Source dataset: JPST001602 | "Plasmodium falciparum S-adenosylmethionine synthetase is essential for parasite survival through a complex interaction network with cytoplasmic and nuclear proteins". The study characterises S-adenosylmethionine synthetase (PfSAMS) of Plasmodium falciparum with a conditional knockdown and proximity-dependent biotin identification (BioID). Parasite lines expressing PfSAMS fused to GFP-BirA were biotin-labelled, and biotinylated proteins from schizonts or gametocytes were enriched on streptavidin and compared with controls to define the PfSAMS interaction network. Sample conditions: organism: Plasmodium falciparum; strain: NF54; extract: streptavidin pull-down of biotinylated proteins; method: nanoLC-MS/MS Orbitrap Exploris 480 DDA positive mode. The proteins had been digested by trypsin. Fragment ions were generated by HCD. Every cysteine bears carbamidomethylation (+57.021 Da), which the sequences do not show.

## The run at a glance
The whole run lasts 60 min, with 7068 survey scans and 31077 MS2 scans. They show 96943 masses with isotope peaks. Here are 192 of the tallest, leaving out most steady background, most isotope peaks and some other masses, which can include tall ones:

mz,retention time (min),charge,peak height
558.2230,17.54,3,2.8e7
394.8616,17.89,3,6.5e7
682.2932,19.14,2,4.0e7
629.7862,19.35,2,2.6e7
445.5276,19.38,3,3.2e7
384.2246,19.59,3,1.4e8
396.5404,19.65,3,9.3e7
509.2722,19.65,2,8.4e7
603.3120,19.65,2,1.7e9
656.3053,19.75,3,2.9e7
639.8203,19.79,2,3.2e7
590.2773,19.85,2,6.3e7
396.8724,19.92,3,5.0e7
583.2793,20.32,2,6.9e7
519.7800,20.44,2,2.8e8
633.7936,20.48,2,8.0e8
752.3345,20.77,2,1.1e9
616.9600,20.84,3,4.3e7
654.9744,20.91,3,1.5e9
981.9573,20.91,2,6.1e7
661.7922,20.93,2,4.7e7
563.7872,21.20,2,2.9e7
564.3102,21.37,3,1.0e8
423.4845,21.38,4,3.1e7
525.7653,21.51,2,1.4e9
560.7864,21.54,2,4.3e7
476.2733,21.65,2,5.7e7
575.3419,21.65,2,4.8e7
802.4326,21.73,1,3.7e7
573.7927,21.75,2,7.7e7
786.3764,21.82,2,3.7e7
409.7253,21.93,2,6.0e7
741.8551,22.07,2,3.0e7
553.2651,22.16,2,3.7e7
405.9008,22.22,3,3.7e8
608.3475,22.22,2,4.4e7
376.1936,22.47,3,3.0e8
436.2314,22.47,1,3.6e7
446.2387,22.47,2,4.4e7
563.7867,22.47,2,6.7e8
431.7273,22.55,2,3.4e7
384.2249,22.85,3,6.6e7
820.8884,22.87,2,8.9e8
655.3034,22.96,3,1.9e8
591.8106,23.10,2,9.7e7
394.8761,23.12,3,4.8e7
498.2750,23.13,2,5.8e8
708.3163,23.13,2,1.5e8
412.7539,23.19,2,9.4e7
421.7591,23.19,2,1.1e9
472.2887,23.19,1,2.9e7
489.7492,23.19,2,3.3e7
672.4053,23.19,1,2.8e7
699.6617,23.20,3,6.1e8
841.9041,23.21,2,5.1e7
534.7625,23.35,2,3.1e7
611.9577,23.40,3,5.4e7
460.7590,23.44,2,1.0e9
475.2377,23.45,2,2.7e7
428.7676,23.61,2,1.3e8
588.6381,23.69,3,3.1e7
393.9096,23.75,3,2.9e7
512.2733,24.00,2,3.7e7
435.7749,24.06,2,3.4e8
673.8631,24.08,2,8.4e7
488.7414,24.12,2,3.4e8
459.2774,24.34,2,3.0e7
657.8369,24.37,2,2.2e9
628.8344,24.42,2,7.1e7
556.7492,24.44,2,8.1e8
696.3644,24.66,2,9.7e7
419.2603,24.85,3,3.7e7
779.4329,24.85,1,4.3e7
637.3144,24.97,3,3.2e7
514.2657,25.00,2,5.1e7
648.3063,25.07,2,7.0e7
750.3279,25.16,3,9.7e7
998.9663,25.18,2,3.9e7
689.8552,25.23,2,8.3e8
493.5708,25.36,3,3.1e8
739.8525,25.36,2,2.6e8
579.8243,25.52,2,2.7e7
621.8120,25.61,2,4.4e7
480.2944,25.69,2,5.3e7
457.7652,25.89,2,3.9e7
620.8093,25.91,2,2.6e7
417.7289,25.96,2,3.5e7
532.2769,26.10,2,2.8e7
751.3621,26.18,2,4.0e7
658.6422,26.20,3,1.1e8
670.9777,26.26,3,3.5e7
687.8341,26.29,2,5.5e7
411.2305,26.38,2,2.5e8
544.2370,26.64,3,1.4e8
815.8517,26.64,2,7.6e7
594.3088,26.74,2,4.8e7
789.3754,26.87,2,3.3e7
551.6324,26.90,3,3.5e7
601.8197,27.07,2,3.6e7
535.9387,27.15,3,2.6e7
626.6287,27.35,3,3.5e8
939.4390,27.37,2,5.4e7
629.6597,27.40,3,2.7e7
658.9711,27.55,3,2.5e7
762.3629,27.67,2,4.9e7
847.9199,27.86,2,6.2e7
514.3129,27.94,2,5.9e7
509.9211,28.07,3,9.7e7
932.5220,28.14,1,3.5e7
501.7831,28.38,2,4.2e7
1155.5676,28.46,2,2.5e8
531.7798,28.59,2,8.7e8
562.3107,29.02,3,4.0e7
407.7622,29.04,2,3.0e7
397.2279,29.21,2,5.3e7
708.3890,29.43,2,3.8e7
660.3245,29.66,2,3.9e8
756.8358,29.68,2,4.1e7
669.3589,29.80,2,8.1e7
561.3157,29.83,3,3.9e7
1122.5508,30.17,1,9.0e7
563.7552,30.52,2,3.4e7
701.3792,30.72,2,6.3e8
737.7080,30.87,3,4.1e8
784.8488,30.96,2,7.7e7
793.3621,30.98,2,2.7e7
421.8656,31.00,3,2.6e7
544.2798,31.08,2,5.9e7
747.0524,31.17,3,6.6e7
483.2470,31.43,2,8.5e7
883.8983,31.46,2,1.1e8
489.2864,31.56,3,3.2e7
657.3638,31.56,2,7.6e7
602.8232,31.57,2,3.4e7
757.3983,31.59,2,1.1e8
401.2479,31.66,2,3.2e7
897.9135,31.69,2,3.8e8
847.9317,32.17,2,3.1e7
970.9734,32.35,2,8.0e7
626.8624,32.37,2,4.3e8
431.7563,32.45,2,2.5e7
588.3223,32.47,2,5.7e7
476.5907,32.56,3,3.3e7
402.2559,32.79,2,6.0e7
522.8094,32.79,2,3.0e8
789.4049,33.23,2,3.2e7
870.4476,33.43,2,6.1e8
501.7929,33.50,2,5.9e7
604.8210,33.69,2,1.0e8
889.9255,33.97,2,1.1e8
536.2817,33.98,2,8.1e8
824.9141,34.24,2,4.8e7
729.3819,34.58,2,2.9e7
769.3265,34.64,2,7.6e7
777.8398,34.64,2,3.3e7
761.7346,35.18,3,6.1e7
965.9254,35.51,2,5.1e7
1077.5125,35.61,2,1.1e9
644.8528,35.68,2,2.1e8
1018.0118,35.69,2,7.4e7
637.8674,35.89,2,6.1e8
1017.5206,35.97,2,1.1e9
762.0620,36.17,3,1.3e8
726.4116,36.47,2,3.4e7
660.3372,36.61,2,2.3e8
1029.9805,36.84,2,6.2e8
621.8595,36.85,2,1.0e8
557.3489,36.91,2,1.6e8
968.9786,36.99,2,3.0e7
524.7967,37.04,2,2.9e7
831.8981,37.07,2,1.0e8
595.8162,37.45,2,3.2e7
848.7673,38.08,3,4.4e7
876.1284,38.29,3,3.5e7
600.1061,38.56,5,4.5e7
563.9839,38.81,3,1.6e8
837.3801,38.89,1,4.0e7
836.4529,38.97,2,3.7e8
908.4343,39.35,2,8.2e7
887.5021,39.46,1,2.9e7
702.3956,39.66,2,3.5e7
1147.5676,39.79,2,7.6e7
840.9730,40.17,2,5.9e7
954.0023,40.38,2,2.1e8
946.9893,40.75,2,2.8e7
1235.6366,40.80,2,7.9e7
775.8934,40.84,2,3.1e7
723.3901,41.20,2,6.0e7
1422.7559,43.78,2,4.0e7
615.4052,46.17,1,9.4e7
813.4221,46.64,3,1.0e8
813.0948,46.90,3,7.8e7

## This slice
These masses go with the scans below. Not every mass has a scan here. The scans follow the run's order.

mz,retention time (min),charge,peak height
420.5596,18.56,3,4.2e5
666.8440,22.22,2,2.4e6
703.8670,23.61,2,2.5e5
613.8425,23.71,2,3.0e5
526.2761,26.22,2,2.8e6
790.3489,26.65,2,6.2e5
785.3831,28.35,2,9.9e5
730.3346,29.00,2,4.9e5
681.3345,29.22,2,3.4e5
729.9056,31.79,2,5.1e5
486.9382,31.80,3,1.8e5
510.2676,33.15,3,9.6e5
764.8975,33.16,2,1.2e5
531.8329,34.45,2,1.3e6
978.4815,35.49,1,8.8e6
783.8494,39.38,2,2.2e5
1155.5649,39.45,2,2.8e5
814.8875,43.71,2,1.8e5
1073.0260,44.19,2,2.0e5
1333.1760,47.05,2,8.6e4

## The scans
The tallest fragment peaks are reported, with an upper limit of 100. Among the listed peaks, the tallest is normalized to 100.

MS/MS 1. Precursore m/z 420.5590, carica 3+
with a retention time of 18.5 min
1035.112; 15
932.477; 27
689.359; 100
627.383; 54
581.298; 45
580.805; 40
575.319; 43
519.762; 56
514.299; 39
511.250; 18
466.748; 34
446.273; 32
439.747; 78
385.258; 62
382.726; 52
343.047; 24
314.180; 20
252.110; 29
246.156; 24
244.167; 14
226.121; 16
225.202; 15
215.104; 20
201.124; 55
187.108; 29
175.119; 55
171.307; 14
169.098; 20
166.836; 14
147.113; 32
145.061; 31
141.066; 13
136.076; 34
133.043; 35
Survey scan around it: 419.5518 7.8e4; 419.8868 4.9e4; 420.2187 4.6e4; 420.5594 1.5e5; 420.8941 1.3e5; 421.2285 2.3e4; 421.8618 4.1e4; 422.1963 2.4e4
Best match: VDLDKNESLAR (secure, 99%)
Labelled peaks: y1+ +R 175.119; y2+ +A 246.156; y4+ +SL 446.273; y5+ +E 575.319; y6+ +N 689.359; y8+ +DK 932.477; y8++ 466.748; y10++ +DL 580.805; b2+ +VD 215.104; a2+ 187.108

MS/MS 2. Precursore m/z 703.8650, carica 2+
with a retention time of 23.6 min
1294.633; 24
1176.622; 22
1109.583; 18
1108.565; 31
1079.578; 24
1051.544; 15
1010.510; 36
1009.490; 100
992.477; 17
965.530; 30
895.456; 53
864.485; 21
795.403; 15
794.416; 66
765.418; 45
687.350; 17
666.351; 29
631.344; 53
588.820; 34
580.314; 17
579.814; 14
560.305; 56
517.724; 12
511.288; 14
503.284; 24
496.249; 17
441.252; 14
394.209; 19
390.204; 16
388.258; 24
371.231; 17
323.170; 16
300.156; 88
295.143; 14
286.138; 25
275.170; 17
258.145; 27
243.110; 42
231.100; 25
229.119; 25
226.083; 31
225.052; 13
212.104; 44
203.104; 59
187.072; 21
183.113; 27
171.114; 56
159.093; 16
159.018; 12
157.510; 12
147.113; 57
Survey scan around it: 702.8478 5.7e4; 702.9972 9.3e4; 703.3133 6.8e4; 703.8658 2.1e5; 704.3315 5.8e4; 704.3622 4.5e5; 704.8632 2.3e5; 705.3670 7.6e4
Best match: TEPNTVVYINEK (secure, 99%)
Labelled peaks: y1+ +K 147.113; y3+ +NE 390.204; y4+ +I 503.284; y5+ +Y 666.351; y6+ +V 765.418; y7+ +V 864.485; y8+ +T 965.530; y9+ +N 1079.578; y10+ +P 1176.622; y10++ 588.820; b2+ +TE 231.100; y2-H2O+ 258.145; y10-H2O++ 579.814; y10-NH3++ 580.314; a2+ 203.104; a3+ 300.156; internal PNTVV 511.288

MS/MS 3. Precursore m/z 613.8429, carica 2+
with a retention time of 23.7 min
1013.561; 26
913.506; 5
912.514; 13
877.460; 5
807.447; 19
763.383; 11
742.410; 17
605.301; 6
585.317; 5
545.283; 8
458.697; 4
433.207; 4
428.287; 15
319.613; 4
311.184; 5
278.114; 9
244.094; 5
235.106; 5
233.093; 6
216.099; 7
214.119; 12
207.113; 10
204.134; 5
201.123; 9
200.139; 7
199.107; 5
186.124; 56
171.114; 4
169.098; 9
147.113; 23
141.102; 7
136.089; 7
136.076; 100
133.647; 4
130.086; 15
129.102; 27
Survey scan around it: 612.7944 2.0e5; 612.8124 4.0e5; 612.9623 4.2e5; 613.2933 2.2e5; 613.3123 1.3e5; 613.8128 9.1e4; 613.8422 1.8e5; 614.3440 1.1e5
Best match: NVTGIAENPALK (probable, 90%)
Labelled peaks: y1+ +K 147.113; y4+ +PAL 428.287; y7+ +AEN 742.410; y9+ +GI 912.514; y10+ +T 1013.561; b2+ +NV 214.119; y1-H2O+ 129.102; y1-NH3+ 130.086; a2+ 186.124

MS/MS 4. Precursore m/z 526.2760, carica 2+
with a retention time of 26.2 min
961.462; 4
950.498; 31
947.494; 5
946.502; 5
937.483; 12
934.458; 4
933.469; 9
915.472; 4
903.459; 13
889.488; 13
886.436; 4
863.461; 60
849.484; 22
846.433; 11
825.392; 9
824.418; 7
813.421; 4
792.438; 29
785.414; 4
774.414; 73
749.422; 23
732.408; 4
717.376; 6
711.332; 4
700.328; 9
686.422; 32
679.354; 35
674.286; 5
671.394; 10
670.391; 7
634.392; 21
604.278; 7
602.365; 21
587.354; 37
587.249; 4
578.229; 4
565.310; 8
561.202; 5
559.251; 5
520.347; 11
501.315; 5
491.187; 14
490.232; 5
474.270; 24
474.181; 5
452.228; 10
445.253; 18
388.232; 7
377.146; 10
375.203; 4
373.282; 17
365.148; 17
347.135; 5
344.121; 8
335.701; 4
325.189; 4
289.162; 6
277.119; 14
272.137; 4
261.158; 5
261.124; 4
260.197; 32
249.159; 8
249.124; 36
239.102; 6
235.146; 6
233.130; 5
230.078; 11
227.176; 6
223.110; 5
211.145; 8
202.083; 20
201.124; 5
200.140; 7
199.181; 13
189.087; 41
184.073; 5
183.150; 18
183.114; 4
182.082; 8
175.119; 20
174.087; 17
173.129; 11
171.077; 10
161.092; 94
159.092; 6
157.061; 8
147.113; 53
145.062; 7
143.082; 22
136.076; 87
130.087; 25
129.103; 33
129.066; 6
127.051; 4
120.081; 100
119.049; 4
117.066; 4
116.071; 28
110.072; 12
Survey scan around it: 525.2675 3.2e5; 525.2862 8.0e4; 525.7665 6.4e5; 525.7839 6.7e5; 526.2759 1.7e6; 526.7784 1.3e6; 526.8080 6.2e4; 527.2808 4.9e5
Best match: TSNDNFLLK (secure, 99%)
Labelled peaks: y1+ +K 147.113; y2+ +L 260.197; y3+ +L 373.282; y4+ +F 520.347; y5+ +N 634.392; y6+ +D 749.422; y7+ +N 863.461; y8+ +S 950.498; b2+ +TS 189.087; y1-H2O+ 129.103; y1-NH3+ 130.087; y7-NH3+ 846.433; y8-NH3+ 933.469; b2-H2O+ 171.077; a2+ 161.092; internal NDN 344.121; internal NFL 375.203; internal DNF 377.146; internal DNFL 490.232; internal NDNF 491.187; immonium F 120.081
Probable co-eluting peptide: FEGDTLVNR/2 at m/z 525.77, with y1+ 175.119; b2+ 277.119; y2+ 289.162; y3+ 388.232; y4+ 501.315; y5+ 602.365; y7+ 774.414; y8+ 903.459

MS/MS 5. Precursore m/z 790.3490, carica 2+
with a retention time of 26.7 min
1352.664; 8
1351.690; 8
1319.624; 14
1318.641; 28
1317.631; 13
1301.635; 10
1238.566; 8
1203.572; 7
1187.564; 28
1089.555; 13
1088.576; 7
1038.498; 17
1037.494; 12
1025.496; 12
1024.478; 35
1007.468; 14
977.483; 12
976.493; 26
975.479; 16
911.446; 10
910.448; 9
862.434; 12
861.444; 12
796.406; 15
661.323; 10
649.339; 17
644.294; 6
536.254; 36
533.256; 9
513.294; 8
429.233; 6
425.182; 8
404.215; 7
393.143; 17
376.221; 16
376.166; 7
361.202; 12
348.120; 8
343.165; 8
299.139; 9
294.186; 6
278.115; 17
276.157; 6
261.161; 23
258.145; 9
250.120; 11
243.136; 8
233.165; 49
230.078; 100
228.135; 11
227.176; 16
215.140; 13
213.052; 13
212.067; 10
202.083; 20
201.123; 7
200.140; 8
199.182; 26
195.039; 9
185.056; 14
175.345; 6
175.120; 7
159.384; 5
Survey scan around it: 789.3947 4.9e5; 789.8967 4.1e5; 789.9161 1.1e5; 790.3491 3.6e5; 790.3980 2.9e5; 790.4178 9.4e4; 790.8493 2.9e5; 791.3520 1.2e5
Best match: DNYYNNFICTQK (secure, 99%)
Labelled peaks: y3+ +TQK 376.221; y4+ +C 536.254; y5+ +I 649.339; y6+ +F 796.406; y7+ +N 910.448; y8+ +N 1024.478; y9+ +Y 1187.564; b2+ +DN 230.078; b3+ +Y 393.143; y2-NH3+ 258.145; y8-NH3+ 1007.468; b2-H2O+ 212.067; b2-NH3+ 213.052; a2+ 202.083; internal NNF 376.166; y7+ iso1 911.446
Probable co-eluting peptide: FLNNINSLQEQEK/2 at m/z 788.90, with b2+ 261.161; y2+ 276.157; y3+ 404.215; y4+ 533.256; y5+ 661.323; y8+ 975.479

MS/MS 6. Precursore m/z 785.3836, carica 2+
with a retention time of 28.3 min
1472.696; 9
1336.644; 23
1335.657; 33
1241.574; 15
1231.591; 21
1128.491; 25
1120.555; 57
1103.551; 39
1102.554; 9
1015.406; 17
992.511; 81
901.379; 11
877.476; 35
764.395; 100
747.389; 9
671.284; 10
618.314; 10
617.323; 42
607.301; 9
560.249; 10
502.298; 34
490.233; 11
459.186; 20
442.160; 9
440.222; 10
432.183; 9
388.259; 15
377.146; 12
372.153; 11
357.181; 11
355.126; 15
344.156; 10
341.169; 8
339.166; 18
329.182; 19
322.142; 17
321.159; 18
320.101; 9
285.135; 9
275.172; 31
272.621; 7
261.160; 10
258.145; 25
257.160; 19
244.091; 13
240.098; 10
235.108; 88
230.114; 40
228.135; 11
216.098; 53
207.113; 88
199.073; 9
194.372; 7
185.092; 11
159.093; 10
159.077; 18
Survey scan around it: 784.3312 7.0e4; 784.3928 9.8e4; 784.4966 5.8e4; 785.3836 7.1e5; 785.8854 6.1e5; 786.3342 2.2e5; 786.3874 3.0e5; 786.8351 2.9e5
Best match: YASQQDIFN[Deamidated]NLQK (probable, 95%)
Labelled peaks: y2+ +QK 275.172; y3+ +L 388.259; y4+ +N 502.298; y5+ +N[Deamidated] 617.323; y6+ +F 764.395; y7+ +I 877.476; y8+ +D 992.511; y9+ +Q 1120.555; y11+ +SQ 1335.657; b2+ +YA 235.108; b3+ +S 322.142; y2-H2O+ 257.160; y2-NH3+ 258.145; y9-H2O+ 1102.554; y9-NH3+ 1103.551; y10-NH3+ 1231.591; b4-H2O+ 432.183; b5-H2O+ 560.249; a2+ 207.113; internal AS 159.077; internal SQ 216.098; internal NL 228.135; internal QD 244.091; internal IF 261.160; internal SQQ 344.156; internal QQD 372.153; internal FN[Deamidated]N 377.146; internal SQQD 459.186; internal IFN[Deamidated]N 490.233

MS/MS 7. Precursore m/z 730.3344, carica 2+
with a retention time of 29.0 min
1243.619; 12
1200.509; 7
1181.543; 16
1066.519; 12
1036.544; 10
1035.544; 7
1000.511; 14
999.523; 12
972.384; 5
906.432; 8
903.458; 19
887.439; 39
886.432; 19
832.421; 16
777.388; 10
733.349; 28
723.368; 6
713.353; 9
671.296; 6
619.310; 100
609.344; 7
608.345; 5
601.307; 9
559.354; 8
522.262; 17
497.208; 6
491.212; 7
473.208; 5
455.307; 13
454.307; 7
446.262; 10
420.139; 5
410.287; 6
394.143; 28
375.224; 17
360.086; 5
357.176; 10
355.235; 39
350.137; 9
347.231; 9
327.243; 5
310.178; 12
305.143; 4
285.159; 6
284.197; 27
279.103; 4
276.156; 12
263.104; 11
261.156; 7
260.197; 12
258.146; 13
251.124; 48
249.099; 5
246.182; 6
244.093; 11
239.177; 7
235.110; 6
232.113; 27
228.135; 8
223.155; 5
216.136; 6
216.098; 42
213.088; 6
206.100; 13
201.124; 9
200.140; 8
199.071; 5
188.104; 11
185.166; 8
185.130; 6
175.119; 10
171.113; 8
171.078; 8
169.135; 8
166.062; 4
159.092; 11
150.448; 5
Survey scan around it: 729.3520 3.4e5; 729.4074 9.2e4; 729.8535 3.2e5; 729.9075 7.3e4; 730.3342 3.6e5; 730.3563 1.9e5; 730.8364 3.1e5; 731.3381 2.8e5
Best match: MFDYAVNPPDYK (secure, 99%)
Labelled peaks: y2+ +YK 310.178; y4+ +PD 522.262; y5+ +P 619.310; y6+ +N 733.349; y7+ +V 832.421; y8+ +A 903.458; y9+ +Y 1066.519; y10+ +D 1181.543; b3+ +MFD 394.143; y5-H2O+ 601.307; y8-NH3+ 886.432; a2+ 251.124; internal DYA 350.137; internal FDYA 497.208

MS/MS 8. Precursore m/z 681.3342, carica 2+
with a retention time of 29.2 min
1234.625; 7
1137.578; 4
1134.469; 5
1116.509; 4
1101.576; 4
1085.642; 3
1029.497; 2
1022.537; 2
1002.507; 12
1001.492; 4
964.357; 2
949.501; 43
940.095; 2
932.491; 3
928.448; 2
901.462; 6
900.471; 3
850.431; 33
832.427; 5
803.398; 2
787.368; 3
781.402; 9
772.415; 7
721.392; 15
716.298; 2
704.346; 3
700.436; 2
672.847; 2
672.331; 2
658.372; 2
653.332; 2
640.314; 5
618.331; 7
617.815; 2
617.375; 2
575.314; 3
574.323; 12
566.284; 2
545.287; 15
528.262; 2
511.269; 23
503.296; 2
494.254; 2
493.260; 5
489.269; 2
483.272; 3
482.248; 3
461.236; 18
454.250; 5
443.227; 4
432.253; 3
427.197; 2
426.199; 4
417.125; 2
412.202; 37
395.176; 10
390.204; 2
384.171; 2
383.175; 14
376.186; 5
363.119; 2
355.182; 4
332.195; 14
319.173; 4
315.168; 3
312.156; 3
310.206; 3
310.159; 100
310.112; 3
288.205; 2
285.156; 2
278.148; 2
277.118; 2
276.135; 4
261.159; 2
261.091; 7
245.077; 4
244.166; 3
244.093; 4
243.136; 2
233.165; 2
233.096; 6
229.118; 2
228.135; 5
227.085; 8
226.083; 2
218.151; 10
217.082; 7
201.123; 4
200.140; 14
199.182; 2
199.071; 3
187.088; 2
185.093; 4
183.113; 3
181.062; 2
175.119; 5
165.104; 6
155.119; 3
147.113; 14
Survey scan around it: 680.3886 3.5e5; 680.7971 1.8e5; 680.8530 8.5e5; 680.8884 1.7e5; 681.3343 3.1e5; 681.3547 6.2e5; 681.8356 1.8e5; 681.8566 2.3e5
Best match: EMVTENLPCLR (probable, 90%)
Labelled peaks: y1+ +R 175.119; y2+ +L 288.205; y4+ +PC 545.287; y5+ +L 658.372; y6+ +N 772.415; y7+ +E 901.462; y8+ +T 1002.507; y9+ +V 1101.576; b2+ +EM 261.091; y4-NH3+ 528.262; a2+ 233.096; parent-H2O++ 672.331
Probable co-eluting peptide: DEDGYYWISGR/2 at m/z 680.80, with b2+ 245.077; y3+ 319.173; b4+ 417.125; y6+ 781.402; y8+ 1001.492; y9+ 1116.509

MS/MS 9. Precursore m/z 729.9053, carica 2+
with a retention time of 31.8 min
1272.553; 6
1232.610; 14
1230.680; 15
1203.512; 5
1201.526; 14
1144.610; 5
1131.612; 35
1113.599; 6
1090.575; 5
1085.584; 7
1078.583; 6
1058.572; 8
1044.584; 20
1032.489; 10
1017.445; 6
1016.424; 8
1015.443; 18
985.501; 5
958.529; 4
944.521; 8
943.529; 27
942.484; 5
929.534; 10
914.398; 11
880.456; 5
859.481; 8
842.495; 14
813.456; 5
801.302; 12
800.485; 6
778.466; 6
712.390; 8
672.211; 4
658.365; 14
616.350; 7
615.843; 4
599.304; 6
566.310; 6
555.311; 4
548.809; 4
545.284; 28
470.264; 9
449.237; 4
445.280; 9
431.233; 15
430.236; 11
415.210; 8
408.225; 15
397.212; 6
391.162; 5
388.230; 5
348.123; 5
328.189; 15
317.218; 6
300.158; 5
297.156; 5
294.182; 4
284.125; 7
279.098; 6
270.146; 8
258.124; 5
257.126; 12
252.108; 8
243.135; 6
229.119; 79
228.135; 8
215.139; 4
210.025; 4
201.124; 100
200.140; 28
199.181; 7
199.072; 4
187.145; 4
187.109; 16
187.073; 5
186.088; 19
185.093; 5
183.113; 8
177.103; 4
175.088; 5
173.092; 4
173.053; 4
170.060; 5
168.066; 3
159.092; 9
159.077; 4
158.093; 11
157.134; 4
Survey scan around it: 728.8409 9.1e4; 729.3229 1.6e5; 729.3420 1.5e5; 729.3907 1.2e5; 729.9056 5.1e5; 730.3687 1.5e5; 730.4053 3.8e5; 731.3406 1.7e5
Best match: DIVSTTIALHNFK (secure, 99%)
Labelled peaks: y2+ +FK 294.182; y3+ +N 408.225; y4+ +H 545.284; y5+ +L 658.365; y7+ +IA 842.495; y8+ +T 943.529; y9+ +T 1044.584; y10+ +S 1131.612; y10++ 566.310; y11+ +V 1230.680; y11++ 615.843; b2+ +DI 229.119; b3+ +V 328.189; y10-H2O+ 1113.599; b4-H2O+ 397.212; b6-H2O+ 599.304; b7-H2O+ 712.390; a2+ 201.124; internal VS 187.109; internal TI-CO 187.145; internal TI 215.139; internal HN 252.108
Probable co-eluting peptide: LDATEEELIQAVK/2 at m/z 729.89, with b3+ 300.158; y3+ 317.218; y4+ 445.280; y7+ 800.485; y8+ 929.534; y9+ 1058.572

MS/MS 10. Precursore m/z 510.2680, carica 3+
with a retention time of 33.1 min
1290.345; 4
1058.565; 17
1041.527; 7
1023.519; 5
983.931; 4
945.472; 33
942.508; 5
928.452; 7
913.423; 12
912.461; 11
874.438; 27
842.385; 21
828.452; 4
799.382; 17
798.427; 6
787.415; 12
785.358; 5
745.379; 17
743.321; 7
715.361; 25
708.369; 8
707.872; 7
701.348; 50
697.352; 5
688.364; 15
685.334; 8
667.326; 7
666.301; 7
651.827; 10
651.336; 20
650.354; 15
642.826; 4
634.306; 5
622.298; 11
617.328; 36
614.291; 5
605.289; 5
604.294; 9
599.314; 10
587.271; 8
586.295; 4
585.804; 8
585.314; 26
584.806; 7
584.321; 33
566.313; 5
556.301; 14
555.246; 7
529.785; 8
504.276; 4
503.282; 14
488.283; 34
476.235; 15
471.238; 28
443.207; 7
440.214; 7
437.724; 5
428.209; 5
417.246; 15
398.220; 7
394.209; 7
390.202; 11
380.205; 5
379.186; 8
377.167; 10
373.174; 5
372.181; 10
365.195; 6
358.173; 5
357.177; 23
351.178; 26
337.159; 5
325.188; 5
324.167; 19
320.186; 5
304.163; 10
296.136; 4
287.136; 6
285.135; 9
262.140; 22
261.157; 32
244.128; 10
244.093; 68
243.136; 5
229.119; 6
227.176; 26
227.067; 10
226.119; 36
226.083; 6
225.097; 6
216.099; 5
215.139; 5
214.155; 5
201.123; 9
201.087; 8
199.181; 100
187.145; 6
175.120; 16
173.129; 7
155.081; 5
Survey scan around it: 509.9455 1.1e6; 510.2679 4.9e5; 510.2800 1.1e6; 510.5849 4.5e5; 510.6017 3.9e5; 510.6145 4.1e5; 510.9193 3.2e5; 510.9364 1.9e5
Best match: SVHFIMLPQVDDK (secure, 99%)
Labelled peaks: y2+ +DK 262.140; y3+ +D 377.167; y4+ +V 476.235; y5+ +Q 604.294; y6+ +P 701.348; y6++ 351.178; y8+ +ML 945.472; y9+ +I 1058.565; y9++ 529.785; b3+ +SVH 324.167; b4+ +F 471.238; b5+ +I 584.321; b6+ +M 715.361; b7+ +L 828.452; y2-H2O+ 244.128; y5-NH3+ 587.271; y8-NH3+ 928.452; y9-NH3+ 1041.527; b5-H2O+ 566.313; b6-H2O+ 697.352; internal PQV 325.188; internal HFI 398.220; internal PQVD 440.214; internal PQVDD 555.246
Probable co-eluting peptide: LLDQLASHFIENK/3 at m/z 509.95, with b2+ 227.176; y2+ 261.157; y3+ 390.202; y4+ 503.282; y5+ 650.354; y6+ 787.415; y7+ 874.438

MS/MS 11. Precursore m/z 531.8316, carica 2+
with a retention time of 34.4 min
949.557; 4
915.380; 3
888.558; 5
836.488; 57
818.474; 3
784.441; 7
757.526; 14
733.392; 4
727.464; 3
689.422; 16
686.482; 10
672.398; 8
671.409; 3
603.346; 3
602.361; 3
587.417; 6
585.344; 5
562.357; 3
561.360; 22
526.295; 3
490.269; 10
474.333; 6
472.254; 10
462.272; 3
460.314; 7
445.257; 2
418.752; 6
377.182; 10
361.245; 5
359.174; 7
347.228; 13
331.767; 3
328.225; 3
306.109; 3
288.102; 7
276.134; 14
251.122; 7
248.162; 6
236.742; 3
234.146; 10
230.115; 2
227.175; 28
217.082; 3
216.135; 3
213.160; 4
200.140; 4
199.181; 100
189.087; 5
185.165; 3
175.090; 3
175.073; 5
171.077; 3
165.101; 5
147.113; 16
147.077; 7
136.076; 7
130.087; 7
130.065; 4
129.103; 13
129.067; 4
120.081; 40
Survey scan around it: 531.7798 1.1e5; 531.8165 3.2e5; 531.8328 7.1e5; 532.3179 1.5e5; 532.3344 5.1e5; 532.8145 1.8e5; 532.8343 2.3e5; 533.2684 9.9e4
Best match: LIFQTIISK (secure, 99%)
Labelled peaks: y1+ +K 147.113; y2+ +S 234.146; y3+ +I 347.228; y4+ +I 460.314; y5+ +T 561.360; y6+ +Q 689.422; y7+ +F 836.488; y7++ 418.752; y8+ +I 949.557; b2+ +LI 227.175; b5+ +FQT 603.346; y1-H2O+ 129.103; y1-NH3+ 130.087; y2-H2O+ 216.135; y6-H2O+ 671.409; y6-NH3+ 672.398; y7-H2O+ 818.474; b5-H2O+ 585.344; a2+ 199.181; internal QT 230.115; internal FQ 276.134; internal TII 328.225; internal FQT-H2O 359.174; internal FQT 377.182; internal IFQT 490.269; immonium F 120.081

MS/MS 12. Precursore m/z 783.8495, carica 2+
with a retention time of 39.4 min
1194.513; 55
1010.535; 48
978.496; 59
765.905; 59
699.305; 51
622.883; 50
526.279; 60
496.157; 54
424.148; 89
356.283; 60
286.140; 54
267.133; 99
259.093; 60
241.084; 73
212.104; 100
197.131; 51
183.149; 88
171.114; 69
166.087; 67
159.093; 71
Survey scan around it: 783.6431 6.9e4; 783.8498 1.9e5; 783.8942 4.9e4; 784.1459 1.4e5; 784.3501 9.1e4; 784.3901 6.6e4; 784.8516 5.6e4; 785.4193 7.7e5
Best match: EENSEAGFHIWTF (probable, 90%)
Labelled peaks: y1+ +F 166.087; y2+ +T 267.133; y8+ 978.496; b2+ +EE 259.093; b2-H2O+ 241.084; immonium W 159.093

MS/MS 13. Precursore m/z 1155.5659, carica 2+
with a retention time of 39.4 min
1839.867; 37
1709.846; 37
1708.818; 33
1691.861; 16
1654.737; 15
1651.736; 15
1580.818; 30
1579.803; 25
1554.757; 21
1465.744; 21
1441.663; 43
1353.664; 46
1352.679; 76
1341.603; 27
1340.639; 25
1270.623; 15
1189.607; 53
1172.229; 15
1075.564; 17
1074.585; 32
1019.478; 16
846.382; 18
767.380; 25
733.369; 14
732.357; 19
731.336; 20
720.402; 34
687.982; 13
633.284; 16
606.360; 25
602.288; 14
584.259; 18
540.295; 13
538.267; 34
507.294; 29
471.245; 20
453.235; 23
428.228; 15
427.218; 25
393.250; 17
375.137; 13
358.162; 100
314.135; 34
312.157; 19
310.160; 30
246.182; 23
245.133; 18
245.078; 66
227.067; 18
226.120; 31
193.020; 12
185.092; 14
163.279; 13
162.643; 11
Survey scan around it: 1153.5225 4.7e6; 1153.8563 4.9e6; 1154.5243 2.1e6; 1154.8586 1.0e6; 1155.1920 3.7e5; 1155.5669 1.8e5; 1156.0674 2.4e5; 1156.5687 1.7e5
Best match: no confident match

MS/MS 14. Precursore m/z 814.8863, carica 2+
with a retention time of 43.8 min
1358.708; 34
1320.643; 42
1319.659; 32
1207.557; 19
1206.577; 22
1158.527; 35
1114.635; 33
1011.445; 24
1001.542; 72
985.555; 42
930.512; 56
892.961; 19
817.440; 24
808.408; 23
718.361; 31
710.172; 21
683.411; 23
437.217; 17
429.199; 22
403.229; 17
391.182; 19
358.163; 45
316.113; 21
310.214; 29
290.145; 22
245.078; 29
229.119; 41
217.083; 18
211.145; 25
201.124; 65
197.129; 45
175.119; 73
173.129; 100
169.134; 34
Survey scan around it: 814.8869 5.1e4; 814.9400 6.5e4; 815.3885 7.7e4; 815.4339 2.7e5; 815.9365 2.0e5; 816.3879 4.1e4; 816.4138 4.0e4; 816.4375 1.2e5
Best match: IDEIFTDMLNDFR (secure, 98%)
Labelled peaks: y1+ +R 175.119; y3+ +DF 437.217; y9+ 1158.527; b2+ +ID 229.119; b3+ +E 358.163; a2+ 201.124
Probable co-eluting peptide: SLADELALVDVLEDK/2 at m/z 815.43, with y3+ 391.182; y6+ 718.361; y8+ 930.512; y10+ 1114.635; y12+ 1358.708

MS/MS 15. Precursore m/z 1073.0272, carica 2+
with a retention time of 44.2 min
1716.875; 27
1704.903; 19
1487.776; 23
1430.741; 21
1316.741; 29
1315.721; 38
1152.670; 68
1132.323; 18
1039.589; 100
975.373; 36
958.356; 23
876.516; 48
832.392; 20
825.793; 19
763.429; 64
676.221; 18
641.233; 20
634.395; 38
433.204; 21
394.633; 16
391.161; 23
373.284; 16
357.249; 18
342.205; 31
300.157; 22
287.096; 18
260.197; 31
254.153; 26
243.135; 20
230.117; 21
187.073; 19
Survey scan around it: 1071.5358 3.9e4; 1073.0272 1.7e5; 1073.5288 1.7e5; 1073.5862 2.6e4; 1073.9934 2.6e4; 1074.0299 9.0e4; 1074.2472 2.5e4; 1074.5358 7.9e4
Best match: EGLEDDGNYLYIENFILK (secure, 99%)
Labelled peaks: y2+ +LK 260.197; y3+ +I 373.284; y5+ +NF 634.395; y6+ +E 763.429; y7+ +I 876.516; y8+ +Y 1039.589; y9+ +L 1152.670; y10+ +Y 1315.721; y14+ 1716.875; b2+ +EG 187.073; b3+ +L 300.157; b6-H2O+ 641.233; b9-H2O+ 975.373; internal LE 243.135; internal ENF 391.161

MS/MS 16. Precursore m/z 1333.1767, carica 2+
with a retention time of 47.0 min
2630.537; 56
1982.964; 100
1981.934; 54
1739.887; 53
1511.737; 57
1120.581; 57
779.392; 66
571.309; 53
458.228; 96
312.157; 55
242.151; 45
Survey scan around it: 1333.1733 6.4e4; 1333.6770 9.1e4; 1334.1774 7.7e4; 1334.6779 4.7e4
Best match: DTIQLINENLDIYNNIFENIEK (probable, 90%)
Labelled peaks: y6+ 779.392; y9+ +NNI 1120.581; y12+ +DIY 1511.737; y16+ 1981.934; b4+ 458.228; b5+ +L 571.309; b3-H2O+ 312.157; internal IQ 242.151

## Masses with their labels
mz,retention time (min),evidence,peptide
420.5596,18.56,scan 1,VDLDKNESLAR
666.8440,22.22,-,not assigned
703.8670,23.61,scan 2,TEPNTVVYINEK
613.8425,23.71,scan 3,NVTGIAENPALK
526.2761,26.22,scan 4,TSNDNFLLK
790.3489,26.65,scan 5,DNYYNNFICTQK
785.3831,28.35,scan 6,YASQQDIFN[Deamidated]NLQK
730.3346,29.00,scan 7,MFDYAVNPPDYK
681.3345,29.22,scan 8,EMVTENLPCLR
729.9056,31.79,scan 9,DIVSTTIALHNFK
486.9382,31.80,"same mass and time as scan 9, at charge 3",DIVSTTIALHNFK
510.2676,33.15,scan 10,SVHFIMLPQVDDK
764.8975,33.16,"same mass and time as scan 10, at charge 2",SVHFIMLPQVDDK
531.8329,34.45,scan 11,LIFQTIISK
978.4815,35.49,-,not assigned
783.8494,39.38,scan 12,EENSEAGFHIWTF
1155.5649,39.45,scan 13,not assigned
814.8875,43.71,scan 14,IDEIFTDMLNDFR
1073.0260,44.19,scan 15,EGLEDDGNYLYIENFILK
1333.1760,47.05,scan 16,DTIQLINENLDIYNNIFENIEK